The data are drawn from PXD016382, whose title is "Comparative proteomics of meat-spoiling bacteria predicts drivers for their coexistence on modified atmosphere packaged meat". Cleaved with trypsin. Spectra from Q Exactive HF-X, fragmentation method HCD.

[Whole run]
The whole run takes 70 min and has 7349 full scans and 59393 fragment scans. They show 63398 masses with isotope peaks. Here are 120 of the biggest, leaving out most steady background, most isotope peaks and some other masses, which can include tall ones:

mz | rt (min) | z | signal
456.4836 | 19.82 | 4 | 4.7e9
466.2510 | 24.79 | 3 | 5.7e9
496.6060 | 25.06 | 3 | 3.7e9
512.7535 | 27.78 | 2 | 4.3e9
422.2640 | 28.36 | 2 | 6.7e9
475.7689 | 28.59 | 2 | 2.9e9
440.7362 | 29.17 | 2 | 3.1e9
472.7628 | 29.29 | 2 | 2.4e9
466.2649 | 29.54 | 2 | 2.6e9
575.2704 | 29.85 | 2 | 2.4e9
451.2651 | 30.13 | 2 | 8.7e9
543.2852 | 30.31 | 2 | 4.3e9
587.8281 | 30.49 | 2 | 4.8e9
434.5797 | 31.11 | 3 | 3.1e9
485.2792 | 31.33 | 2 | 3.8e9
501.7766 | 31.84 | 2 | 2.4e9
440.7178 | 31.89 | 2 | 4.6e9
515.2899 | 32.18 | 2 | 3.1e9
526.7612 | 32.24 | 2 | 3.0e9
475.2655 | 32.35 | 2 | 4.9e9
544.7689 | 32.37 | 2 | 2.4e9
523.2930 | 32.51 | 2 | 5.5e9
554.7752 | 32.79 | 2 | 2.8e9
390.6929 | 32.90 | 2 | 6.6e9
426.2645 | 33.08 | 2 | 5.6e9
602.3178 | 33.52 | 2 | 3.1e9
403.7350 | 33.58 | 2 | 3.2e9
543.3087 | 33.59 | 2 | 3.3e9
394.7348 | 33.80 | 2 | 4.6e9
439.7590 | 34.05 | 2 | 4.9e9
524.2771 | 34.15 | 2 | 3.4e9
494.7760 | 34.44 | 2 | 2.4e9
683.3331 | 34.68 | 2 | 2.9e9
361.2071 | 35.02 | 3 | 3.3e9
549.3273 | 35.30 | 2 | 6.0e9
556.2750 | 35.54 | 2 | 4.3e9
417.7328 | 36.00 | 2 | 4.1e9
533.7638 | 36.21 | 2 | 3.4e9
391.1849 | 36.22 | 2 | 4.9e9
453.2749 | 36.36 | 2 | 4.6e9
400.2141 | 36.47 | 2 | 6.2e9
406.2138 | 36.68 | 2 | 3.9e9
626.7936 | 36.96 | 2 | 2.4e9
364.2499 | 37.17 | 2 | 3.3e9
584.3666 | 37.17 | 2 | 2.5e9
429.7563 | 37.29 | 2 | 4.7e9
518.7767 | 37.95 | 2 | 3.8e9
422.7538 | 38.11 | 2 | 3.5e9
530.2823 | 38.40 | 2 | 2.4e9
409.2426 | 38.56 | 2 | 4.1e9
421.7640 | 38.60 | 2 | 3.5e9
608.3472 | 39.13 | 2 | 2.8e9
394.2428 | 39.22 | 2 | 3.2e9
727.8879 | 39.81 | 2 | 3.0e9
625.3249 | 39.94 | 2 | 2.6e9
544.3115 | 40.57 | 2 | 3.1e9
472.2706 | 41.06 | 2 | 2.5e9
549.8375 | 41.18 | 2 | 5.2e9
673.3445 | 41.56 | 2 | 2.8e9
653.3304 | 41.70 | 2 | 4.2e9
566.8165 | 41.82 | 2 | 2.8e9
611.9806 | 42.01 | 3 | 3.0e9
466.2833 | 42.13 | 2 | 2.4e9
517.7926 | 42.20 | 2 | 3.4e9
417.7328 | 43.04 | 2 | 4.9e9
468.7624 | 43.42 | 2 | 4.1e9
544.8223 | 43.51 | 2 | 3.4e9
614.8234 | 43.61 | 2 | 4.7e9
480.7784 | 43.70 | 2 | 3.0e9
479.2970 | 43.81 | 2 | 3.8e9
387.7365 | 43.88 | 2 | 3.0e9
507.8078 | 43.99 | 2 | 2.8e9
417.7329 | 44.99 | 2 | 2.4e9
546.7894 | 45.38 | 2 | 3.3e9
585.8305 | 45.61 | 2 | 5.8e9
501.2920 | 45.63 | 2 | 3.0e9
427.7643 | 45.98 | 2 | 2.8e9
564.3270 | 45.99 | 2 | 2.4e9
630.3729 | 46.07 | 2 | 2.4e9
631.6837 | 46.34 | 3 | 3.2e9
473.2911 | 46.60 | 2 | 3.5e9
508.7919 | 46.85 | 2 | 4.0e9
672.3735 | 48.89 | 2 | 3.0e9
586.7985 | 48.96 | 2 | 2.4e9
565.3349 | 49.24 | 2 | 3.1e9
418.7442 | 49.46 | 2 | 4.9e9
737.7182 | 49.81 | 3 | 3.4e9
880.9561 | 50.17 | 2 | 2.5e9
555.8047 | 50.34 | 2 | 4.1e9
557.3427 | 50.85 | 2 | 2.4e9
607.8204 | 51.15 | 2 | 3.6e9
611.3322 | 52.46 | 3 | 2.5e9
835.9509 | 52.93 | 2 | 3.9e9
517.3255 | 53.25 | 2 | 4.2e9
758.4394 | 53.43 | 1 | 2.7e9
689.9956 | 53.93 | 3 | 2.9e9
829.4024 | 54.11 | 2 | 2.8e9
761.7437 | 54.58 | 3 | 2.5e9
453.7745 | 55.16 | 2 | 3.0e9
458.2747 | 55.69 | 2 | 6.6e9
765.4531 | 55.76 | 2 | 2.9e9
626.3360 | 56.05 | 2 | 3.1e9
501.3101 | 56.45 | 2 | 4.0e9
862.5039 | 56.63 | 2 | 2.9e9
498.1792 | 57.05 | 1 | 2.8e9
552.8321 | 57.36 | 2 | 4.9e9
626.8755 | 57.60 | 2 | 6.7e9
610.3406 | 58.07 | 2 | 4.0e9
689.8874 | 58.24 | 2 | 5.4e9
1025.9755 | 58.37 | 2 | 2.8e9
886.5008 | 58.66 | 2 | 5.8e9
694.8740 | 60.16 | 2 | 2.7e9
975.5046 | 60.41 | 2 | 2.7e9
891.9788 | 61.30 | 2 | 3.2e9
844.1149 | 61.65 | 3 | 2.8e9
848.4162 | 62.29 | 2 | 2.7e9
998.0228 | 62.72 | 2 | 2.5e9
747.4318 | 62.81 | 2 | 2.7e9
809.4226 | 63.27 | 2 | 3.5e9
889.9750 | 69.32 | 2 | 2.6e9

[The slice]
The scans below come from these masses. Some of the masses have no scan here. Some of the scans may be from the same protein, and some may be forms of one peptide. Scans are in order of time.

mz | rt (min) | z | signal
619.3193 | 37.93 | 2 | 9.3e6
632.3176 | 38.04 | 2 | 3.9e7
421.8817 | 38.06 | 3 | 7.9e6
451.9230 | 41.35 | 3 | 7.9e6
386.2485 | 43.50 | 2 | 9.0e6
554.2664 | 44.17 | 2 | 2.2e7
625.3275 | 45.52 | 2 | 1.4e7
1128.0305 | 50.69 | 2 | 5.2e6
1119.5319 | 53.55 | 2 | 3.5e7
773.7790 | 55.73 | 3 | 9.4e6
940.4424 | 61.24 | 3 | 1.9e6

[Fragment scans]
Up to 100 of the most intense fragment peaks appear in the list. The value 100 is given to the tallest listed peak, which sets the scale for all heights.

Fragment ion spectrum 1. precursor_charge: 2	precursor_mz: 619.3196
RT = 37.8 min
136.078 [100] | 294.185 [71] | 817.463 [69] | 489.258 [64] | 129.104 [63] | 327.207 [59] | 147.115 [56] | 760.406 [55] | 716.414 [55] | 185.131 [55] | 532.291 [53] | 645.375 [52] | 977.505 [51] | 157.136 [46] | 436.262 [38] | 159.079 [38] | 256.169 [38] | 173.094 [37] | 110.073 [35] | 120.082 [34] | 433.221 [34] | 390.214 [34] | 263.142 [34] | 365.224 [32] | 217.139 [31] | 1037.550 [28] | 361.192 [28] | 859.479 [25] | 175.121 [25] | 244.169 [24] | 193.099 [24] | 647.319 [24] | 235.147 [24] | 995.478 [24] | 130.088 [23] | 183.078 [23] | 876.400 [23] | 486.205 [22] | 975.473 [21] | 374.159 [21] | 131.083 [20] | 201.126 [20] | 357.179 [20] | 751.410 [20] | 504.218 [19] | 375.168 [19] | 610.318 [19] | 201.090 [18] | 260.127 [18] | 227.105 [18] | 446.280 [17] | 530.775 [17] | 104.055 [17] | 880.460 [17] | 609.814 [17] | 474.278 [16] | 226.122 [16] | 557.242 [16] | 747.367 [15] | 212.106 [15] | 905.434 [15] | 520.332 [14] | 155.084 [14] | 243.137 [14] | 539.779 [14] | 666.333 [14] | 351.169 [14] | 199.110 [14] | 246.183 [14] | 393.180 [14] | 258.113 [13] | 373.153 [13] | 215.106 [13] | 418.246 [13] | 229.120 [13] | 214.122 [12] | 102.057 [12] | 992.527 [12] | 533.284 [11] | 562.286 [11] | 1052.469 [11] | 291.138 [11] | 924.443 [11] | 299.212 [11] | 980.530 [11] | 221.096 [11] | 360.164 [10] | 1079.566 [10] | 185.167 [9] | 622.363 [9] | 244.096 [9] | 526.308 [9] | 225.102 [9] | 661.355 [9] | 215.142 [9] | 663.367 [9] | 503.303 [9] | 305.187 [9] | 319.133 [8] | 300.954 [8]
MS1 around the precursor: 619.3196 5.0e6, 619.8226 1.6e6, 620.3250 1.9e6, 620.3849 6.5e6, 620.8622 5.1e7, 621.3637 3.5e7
Possible sequences: not identified

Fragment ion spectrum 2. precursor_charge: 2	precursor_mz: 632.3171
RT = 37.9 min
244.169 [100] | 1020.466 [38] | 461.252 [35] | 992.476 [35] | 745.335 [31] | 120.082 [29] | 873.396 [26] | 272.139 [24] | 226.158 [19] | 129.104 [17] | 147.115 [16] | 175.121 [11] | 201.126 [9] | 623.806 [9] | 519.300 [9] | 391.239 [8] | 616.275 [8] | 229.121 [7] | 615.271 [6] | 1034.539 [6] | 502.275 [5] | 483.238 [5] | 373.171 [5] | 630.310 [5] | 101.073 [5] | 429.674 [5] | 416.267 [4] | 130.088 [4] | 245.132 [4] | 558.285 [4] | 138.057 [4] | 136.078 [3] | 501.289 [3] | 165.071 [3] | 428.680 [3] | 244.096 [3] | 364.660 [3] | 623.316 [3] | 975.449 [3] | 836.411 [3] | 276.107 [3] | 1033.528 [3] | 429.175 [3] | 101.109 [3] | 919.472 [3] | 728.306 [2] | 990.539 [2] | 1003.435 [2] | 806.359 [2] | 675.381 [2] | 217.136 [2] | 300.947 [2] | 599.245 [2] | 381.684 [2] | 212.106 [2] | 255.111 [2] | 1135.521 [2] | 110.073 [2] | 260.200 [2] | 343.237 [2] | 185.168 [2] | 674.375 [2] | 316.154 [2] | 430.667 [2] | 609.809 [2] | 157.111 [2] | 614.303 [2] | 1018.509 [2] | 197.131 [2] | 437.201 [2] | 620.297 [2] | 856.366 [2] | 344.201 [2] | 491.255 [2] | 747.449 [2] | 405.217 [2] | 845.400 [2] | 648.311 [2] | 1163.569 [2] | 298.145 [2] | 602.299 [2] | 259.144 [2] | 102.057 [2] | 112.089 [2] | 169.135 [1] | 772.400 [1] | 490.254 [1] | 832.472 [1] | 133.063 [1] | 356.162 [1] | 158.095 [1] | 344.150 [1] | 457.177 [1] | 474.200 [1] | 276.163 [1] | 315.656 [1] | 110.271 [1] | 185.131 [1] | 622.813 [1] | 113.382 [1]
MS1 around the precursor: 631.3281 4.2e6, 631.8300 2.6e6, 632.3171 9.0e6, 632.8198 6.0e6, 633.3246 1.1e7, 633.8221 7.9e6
Possible sequences: {"RDPNFDQFPK": "confident, 99%"}
Ion assignments: immonium Q (101.073), immonium K (101.109), immonium R-NH3 (112.089), immonium F (120.082), y1-H2O (129.104), y1-NH3 (130.088), y1 (147.115), internal PN (212.106), internal FP-CO (217.136), y2-H2O (226.158), internal DQ (244.096), y2 (244.169), internal FP (245.132), b2-NH3 (255.111), b2 (272.139), b5²⁺ (315.656), b6-NH3²⁺ (364.660), b6²⁺ (373.171), y3 (391.239), b7²⁺ (437.201), internal DPNF (474.200), b4 (483.238), y4-H2O (501.289), y4-NH3 (502.275), y4 (519.300), precursor-H2O²⁺ (623.316), precursor-NH3²⁺ (623.806), b5 (630.310), b6-NH3 (728.306), b6 (745.335), a7 (845.400), b7-NH3 (856.366), b7 (873.396), a8 (992.476), b8-NH3 (1003.435), b8 (1020.466)

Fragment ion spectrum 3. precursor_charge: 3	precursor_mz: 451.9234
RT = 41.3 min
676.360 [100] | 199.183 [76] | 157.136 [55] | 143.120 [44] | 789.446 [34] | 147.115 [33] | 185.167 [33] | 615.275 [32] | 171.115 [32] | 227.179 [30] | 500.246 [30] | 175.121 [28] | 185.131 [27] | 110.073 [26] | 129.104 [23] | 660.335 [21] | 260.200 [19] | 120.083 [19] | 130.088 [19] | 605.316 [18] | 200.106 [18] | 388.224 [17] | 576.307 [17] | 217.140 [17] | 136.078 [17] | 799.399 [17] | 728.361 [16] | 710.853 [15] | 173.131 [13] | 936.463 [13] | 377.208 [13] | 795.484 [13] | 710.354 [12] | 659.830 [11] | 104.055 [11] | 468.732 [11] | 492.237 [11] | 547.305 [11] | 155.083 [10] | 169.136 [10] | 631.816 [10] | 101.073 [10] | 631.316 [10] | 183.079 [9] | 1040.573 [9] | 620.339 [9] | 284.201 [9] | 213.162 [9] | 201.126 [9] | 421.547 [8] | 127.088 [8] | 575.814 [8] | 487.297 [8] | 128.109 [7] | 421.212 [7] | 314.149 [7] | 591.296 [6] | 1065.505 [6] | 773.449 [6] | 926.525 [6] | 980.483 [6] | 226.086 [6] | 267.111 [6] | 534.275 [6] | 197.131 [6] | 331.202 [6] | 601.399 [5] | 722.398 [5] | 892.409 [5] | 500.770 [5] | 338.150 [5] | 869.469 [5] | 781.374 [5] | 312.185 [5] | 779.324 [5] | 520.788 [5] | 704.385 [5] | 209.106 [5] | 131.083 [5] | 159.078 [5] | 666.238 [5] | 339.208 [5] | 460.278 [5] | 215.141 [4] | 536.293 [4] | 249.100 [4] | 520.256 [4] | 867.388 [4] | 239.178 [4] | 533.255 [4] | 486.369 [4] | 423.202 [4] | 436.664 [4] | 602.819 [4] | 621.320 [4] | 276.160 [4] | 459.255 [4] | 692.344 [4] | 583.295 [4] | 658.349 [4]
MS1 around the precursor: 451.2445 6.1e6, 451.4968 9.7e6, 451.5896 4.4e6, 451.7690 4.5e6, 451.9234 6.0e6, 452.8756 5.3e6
Possible sequences: {"IAQNMGHDLILK with an M+1 precursor": "confident, 99%"}
Ion assignments: immonium Q (101.073), immonium M (104.055), immonium H (110.073), y1-H2O (129.104), y1-NH3 (130.088), y1 (147.115), a2 (157.136), b2 (185.131), y2 (260.200), internal AQN (314.149), internal GHDL (423.202), y4 (486.369), y9²⁺ (520.788), y10-H2O²⁺ (575.814), y10-NH3²⁺ (576.307), y5 (601.399), y11²⁺ (620.339), y7 (795.484), b8 (867.388), y8 (926.525), b9 (980.483), y9 (1040.573)

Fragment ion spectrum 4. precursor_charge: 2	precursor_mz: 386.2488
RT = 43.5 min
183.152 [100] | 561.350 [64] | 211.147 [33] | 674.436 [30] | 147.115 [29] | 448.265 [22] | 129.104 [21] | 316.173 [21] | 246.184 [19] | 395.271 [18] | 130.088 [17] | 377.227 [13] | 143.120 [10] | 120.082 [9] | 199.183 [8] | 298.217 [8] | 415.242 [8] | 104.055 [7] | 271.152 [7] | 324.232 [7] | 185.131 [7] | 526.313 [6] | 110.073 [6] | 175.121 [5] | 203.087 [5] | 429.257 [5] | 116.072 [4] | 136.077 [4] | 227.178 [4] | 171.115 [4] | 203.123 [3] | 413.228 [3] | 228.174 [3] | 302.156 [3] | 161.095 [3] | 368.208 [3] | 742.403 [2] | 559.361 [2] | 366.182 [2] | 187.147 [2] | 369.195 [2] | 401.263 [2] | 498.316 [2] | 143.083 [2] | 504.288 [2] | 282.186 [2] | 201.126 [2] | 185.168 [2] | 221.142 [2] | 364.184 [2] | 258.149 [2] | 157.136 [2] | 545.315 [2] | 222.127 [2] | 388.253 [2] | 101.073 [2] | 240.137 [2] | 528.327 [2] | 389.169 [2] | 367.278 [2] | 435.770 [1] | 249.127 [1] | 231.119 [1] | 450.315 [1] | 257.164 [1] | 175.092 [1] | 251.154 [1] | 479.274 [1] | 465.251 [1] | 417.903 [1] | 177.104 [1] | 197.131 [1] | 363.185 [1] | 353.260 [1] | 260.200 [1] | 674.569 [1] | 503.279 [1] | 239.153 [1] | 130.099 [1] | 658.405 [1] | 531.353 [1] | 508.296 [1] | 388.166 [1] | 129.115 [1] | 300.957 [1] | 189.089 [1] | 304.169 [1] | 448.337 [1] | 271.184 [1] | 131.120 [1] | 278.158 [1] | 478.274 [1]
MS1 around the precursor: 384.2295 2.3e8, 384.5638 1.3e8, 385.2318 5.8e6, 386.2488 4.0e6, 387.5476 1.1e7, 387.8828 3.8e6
Possible sequences: {"PIIAMVK": "confident, 99%"}
Ion assignments: immonium M (104.055), y1-H2O (129.104), y1-NH3 (130.088), y1 (147.115), internal IA-CO (157.136), internal AM-CO (175.092), a2 (183.152), internal IA (185.131), internal II-CO (199.183), internal AM (203.087), internal MV-CO (203.123), b2 (211.147), internal II (227.178), y2-H2O (228.174), internal MV (231.119), y2 (246.184), internal IIA (298.217), internal AMV (302.156), internal IAM (316.173), b3 (324.232), a4 (367.278), y3 (377.227), b4 (395.271), internal IAMV (415.242), internal IIAM (429.257), y4 (448.265), a5 (498.316), b5 (526.313), y5 (561.350), y6 (674.436)

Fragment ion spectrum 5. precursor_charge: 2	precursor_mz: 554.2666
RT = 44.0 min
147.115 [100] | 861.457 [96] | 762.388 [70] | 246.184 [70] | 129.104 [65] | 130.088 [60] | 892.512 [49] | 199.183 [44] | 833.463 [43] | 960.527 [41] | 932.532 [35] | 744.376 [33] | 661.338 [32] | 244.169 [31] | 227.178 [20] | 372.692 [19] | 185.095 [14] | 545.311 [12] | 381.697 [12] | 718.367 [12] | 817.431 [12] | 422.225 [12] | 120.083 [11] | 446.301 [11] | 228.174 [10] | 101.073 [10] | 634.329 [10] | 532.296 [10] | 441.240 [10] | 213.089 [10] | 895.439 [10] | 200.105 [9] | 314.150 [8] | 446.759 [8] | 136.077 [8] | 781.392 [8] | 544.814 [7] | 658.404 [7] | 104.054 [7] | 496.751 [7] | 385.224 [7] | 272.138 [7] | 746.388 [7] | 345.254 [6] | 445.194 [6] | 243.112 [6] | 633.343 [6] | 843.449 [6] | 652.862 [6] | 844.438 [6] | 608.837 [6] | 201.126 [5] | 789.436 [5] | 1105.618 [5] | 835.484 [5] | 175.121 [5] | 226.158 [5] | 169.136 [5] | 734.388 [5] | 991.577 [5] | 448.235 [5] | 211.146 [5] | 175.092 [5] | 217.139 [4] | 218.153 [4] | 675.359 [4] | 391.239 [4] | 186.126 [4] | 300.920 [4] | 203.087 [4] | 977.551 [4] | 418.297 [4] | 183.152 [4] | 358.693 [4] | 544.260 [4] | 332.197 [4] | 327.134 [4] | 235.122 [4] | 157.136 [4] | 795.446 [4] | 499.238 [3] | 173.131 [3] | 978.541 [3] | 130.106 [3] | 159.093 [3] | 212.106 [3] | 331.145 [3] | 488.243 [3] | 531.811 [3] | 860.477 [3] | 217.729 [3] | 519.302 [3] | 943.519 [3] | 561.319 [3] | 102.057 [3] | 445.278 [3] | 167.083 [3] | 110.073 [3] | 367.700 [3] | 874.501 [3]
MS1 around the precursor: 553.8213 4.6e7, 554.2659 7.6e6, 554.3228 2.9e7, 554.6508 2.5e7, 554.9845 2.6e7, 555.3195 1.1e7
Against scan 2, the neutral mass is about 156.10 Da lighter. The peaks in common include scan 2's y1, y2, y3 and y4. Shifted by that mass: that scan's b4 to 327.134 (b3 here).
Possible sequences: {"DPNFDQFPK": "confident, 99%"}
Ion assignments: immonium Q (101.073), immonium F (120.083), y1-H2O (129.104), y1-NH3 (130.088), y1-H2O+i (130.106), y1 (147.115), a2 (185.095), b2 (213.089), y2-H2O (226.158), y2 (244.169), b3 (327.134), y3 (391.239), y8-NH3²⁺ (488.243), y8²⁺ (496.751), y4 (519.302), y5 (634.329), y6 (781.392), y7 (895.439)
Probable second peptide in the scan: RDLFETVVK (2+), giving y2 (246.184), b2 (272.138), y3 (345.254), b3 (385.224), y4 (446.301), b4 (532.296), b5 (661.338), b6 (762.388), b7 (861.457), b8 (960.527)

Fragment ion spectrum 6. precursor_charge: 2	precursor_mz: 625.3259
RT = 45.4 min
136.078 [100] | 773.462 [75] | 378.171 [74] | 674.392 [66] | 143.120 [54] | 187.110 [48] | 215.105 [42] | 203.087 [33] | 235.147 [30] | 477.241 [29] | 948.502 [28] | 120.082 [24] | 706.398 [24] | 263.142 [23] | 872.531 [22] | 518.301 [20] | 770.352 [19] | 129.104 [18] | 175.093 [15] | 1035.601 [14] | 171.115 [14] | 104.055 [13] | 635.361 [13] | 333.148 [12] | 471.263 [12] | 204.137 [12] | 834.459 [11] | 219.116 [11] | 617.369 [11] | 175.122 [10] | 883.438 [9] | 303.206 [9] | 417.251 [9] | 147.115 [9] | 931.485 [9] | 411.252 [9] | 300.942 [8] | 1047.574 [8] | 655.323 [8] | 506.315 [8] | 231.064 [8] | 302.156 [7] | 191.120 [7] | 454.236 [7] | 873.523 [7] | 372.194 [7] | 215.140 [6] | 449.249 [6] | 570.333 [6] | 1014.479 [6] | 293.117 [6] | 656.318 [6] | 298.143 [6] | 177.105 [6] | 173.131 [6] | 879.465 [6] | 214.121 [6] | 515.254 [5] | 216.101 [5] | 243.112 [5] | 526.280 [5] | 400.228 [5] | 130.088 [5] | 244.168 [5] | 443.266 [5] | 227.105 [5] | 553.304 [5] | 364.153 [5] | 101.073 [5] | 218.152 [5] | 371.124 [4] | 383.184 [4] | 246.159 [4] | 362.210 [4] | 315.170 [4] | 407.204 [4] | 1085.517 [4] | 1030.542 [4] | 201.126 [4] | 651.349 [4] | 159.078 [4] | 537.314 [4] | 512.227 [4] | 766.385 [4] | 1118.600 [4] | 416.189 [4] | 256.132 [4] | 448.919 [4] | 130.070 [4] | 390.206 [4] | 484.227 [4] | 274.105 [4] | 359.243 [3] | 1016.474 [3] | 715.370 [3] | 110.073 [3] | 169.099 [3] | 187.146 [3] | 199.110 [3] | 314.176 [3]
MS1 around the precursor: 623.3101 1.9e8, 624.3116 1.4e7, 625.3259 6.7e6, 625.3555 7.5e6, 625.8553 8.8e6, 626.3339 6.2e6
Possible sequences: {"MAVNQAEFLAR": "fairly confident, 90%"}
Ion assignments: immonium Q (101.073), immonium M (104.055), immonium F (120.082), a2 (175.093), y1 (175.122), b2 (203.087), y2 (246.159), b3 (302.156), y3 (359.243), y4 (506.315), y5 (635.361), y6 (706.398), y7 (834.459), y8-NH3 (931.485), y8 (948.502), y9-NH3 (1030.542), y9 (1047.574), y10 (1118.600)
Probable second peptide in the scan: DVYVVGVTNVGK (2+), giving y1 (147.115), y2 (204.137), b2 (215.105), y3 (303.206), b3 (378.171), y4 (417.251), b4 (477.241), y5 (518.301), y6 (617.369), y7 (674.392), y8 (773.462), y9 (872.531), y10 (1035.601)

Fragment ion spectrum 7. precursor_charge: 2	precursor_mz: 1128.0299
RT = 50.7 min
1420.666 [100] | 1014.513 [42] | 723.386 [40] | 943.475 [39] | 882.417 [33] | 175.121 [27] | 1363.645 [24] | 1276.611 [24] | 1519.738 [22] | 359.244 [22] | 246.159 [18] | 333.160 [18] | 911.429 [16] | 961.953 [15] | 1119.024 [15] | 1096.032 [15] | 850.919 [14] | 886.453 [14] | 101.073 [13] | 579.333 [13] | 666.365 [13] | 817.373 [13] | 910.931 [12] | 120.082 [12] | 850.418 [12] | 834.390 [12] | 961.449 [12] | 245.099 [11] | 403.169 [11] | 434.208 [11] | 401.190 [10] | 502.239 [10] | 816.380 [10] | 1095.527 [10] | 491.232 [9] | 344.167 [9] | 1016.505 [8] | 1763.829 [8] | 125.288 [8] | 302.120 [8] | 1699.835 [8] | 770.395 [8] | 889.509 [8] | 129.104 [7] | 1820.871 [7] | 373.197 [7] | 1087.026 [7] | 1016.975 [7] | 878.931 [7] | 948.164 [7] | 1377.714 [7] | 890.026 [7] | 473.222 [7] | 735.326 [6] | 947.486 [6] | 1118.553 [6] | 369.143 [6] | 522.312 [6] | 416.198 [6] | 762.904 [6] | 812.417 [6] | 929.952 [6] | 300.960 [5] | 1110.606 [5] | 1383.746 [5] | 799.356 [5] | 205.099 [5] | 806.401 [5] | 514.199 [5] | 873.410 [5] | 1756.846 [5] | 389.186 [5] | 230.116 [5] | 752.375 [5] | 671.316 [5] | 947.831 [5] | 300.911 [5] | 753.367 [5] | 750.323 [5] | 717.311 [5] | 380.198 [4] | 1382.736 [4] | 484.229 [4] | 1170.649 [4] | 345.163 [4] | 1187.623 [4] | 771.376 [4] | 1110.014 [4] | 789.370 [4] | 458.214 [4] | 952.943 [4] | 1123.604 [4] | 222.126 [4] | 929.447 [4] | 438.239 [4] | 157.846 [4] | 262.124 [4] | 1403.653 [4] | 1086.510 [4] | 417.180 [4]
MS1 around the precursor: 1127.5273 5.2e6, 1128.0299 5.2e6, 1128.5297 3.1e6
Possible sequences: {"FGQTGPM(+15.99)VGSFDAGYGSGYLAR with an M+1 precursor": "fairly confident, 95%"}
Ion assignments: immonium Q (101.073), immonium F (120.082), y1 (175.121), b2 (205.099), internal QT (230.116), internal PM(+15.99) (245.099), y2 (246.159), internal GPM(+15.99) (302.120), b3 (333.160), internal PM(+15.99)V (344.167), y3 (359.244), internal GPM(+15.99)V (401.190), internal TGPM(+15.99) (403.169), b4-H2O (416.198), b4-NH3 (417.180), b4 (434.208), b5-H2O (473.222), b5 (491.232), y4 (522.312), y5 (579.333), y6 (666.365), b7-H2O (717.311), y7 (723.386), b7 (735.326), b8-CH4SO (770.395), a8 (806.401), b8-H2O (816.380), b8-NH3 (817.373), b8 (834.390), y17-CH4SO²⁺ (850.418), y17-CH4SO²⁺+i (850.919), b9-H2O (873.410), y18-CH4SO²⁺ (878.931), y17²⁺ (882.417), y8 (886.453), y18²⁺ (910.931), y18²⁺+i (911.429), y19-CH4SO²⁺ (929.447), y19-CH4SO²⁺+i (929.952), y9 (943.475), y19-NH3²⁺ (952.943), y19²⁺ (961.449), y19²⁺+i (961.953), y10 (1014.513), y20-NH3²⁺ (1016.975), precursor-CH4SO²⁺ (1095.527), precursor-CH4SO²⁺+i (1096.032), precursor-NH3²⁺ (1119.024), y12 (1276.611), y13 (1363.645), y14 (1420.666), y15 (1519.738), y17-CH4SO (1699.835), y18-CH4SO (1756.846), y17 (1763.829)

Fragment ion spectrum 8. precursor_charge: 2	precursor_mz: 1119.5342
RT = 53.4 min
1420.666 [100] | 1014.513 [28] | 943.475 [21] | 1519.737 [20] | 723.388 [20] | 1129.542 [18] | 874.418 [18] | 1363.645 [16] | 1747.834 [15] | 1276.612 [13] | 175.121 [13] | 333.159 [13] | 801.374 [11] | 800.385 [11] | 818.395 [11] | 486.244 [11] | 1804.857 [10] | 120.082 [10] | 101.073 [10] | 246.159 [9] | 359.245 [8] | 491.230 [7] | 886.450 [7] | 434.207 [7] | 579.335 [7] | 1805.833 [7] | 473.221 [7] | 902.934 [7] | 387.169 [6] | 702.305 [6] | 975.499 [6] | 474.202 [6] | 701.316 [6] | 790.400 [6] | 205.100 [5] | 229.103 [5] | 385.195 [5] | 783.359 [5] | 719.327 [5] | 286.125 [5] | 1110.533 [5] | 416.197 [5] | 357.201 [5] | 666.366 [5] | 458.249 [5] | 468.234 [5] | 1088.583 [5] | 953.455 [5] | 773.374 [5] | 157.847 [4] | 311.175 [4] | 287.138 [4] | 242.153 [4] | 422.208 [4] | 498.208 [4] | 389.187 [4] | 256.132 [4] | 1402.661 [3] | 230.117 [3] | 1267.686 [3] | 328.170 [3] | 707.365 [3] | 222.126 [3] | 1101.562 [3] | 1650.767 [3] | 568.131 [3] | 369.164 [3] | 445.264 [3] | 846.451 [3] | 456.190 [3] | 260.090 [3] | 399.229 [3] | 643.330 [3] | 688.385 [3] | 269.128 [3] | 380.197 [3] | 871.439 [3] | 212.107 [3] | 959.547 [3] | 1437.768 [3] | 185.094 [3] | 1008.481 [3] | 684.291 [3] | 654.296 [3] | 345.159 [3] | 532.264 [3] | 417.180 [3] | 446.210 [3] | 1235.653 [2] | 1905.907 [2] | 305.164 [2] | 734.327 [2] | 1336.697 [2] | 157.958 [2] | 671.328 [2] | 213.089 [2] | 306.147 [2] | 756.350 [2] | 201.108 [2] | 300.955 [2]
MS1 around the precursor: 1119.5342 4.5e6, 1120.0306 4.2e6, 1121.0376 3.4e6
Possible sequences: {"FGQTGPMVGSFDAGYGSGYLAR": "confident, 99%"}
Ion assignments: immonium Q (101.073), immonium F (120.082), y1 (175.121), internal PM-CO (201.108), b2 (205.100), internal QT-H2O (212.107), internal PM (229.103), internal QT (230.117), y2 (246.159), internal TGP (256.132), internal GQT-H2O (269.128), internal GPM (286.125), internal GQT (287.138), a3 (305.164), internal PMV (328.170), b3 (333.159), y3 (359.245), internal GPMV (385.195), b4-H2O (416.197), b4-NH3 (417.180), b4 (434.207), b5-H2O (473.221), b5-NH3 (474.202), b5 (491.230), y5 (579.335), y6 (666.366), b7-H2O (701.316), b7-NH3 (702.305), b7 (719.327), y7 (723.388), a8 (790.400), b8-H2O (800.385), b8-NH3 (801.374), b8 (818.395), y17²⁺ (874.418), y8 (886.450), y18²⁺ (902.934), y9 (943.475), y19²⁺ (953.455), y20-H2O²⁺ (1008.481), y10 (1014.513), precursor-H2O²⁺ (1110.533), y11 (1129.542), y12 (1276.612), y13 (1363.645), y14-H2O (1402.661), y14 (1420.666), y15 (1519.737), y16 (1650.767), y17 (1747.834), y18 (1804.857), y19 (1905.907)

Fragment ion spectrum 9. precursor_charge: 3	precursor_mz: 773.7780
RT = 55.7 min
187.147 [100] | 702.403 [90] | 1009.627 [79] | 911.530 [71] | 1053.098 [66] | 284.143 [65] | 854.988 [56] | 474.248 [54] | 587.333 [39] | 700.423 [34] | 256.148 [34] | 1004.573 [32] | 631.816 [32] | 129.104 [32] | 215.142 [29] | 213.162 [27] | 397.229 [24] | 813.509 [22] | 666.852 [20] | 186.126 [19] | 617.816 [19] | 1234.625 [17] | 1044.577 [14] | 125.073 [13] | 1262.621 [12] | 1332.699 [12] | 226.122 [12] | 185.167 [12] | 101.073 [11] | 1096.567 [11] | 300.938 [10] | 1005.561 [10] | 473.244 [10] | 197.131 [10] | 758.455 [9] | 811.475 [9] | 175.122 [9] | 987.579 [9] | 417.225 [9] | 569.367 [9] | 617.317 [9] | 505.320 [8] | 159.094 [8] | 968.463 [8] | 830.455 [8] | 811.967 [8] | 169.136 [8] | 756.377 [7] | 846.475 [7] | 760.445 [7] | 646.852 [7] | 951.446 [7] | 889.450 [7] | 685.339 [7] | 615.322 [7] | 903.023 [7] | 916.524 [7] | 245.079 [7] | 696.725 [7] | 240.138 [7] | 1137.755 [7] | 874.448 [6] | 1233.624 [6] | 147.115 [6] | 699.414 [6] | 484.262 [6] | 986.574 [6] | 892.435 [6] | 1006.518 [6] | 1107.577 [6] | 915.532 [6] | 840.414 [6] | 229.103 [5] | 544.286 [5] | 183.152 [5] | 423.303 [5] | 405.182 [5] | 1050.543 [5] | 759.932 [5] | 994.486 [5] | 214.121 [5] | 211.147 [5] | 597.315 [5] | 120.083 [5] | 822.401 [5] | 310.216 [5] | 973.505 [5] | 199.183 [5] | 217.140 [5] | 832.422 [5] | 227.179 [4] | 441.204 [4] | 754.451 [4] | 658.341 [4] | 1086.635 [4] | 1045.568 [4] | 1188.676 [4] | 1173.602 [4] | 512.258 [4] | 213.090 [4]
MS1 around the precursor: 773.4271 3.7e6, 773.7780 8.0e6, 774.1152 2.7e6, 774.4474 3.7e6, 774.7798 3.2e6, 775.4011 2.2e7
Possible sequences: {"TLPWLSNNQQKPVILLGGANR": "confident, 99%"}
Ion assignments: immonium Q (101.073), immonium W (159.094), y1 (175.122), internal LP-CO (183.152), internal VI-CO (185.167), a2 (187.147), b2-H2O (197.131), internal IL-CO (199.183), internal LP (211.147), internal VI (213.162), b2 (215.142), internal IL (227.179), internal PW-CO (256.148), internal PW (284.143), internal PVI (310.216), internal LPW (397.229), y4 (417.225), internal PVIL (423.303), y5 (474.248), internal PWLS (484.262), y10²⁺ (505.320), y11²⁺ (569.367), y6 (587.333), b11-H2O²⁺ (646.852), y7 (700.423), y19³⁺ (702.403), y14²⁺ (754.451), y15²⁺ (811.475), y8 (813.509), y16-NH3²⁺ (846.475), y16²⁺ (854.988), y17-NH3²⁺ (903.023), y17²⁺ (911.530), y18²⁺ (1004.573), y10 (1009.627), y19-NH3²⁺ (1044.577), y19²⁺ (1053.098)

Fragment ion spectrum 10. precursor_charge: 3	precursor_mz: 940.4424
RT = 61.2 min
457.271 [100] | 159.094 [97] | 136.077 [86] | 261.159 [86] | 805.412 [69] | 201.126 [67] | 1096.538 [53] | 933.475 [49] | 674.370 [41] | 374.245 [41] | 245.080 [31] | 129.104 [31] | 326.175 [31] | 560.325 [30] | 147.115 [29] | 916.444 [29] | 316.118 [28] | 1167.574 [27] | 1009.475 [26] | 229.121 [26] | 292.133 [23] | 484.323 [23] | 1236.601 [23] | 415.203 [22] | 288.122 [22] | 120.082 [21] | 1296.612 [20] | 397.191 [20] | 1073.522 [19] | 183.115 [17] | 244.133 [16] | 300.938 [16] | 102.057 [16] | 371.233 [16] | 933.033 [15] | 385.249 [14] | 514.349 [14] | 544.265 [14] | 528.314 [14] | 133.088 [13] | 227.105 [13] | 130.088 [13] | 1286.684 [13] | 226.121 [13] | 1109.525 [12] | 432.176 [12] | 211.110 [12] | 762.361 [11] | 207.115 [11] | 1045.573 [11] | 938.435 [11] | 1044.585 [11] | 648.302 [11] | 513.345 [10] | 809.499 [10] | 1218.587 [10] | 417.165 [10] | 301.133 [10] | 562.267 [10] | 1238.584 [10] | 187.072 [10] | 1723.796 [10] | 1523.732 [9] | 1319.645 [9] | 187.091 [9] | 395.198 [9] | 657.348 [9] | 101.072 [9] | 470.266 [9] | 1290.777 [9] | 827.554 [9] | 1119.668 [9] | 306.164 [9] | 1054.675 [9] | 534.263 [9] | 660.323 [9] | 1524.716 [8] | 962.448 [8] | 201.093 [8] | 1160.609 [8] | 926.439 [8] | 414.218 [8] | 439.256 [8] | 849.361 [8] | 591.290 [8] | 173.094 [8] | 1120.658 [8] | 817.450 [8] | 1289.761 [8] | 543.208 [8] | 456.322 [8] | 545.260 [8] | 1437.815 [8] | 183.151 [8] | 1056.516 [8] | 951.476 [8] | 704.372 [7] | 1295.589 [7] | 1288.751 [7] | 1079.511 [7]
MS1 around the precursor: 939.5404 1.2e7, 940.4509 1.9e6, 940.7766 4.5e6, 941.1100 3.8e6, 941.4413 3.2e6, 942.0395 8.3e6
Possible sequences: {"EVWFLNHFYTADEAYQMNWINK": "fairly confident, 90%"}
Ion assignments: immonium Q (101.072), a1 (102.057), immonium F (120.082), y1-H2O (129.104), y1-NH3 (130.088), immonium Y (136.077), y1 (147.115), immonium W (159.094), internal TA (173.094), internal AD (187.072), a2 (201.126), b2-H2O (211.110), b2 (229.121), y2-NH3 (244.133), internal DE (245.080), y2 (261.159), internal TAD (288.122), internal YQ (292.133), internal NW (301.133), internal ADE (316.118), y3 (374.245), b3-H2O (397.191), internal NWI (414.218), b3 (415.203), internal TADE (417.165), internal MNW (432.176), b4-H2O (544.265), internal MNWI (545.260), y4 (560.325), b4 (562.267), b5-H2O (657.348), b10-H2O²⁺ (660.323), y5 (674.370), b12²⁺ (762.361), y6 (805.412), y7-NH3 (916.444), y7 (933.475), y15-H2O²⁺ (938.435), b8-NH3 (1056.516), y8-NH3 (1079.511), y8 (1096.538), y9 (1167.574), b9-H2O (1218.587), b9 (1236.601), y10 (1296.612), b10-H2O (1319.645), b14 (1723.796)

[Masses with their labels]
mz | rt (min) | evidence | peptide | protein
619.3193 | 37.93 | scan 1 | unlabelled | -
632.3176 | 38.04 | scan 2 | RDPNFDQFPK | menB
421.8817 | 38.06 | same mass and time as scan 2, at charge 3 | RDPNFDQFPK | menB
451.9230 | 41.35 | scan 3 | IAQNMGHDLILK with an M+1 precursor | Exopolyphosphatase (A0A9Q3SZD7)
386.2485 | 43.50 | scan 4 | PIIAMVK | menB
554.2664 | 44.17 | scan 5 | DPNFDQFPK | menB
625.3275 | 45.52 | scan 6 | MAVNQAEFLAR | Exopolyphosphatase (A0A9Q3SZD7)
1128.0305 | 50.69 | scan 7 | FGQTGPM(+15.99)VGSFDAGYGSGYLAR with an M+1 precursor | menB
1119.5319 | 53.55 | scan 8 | FGQTGPMVGSFDAGYGSGYLAR | menB
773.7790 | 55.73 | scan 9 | TLPWLSNNQQKPVILLGGANR | Exopolyphosphatase (A0A9Q3SZD7)
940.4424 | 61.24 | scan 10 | EVWFLNHFYTADEAYQMNWINK | menB

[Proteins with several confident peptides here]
- Scans 2, 4, 5, 7, 8 and 10: 5 peptides of 1,4-dihydroxy-2-naphthoyl-CoA synthase (menB, A0A9Q3XV62). These scans cover residues 113-119, 144-165, 174-195 and 266-275 of its 277 residues.
- Scans 3, 6 and 9: 3 peptides of Exopolyphosphatase (C122C_0764, A0A9Q3SZD7). These scans cover residues 39-50, 85-95 and 190-210 of its 306 residues.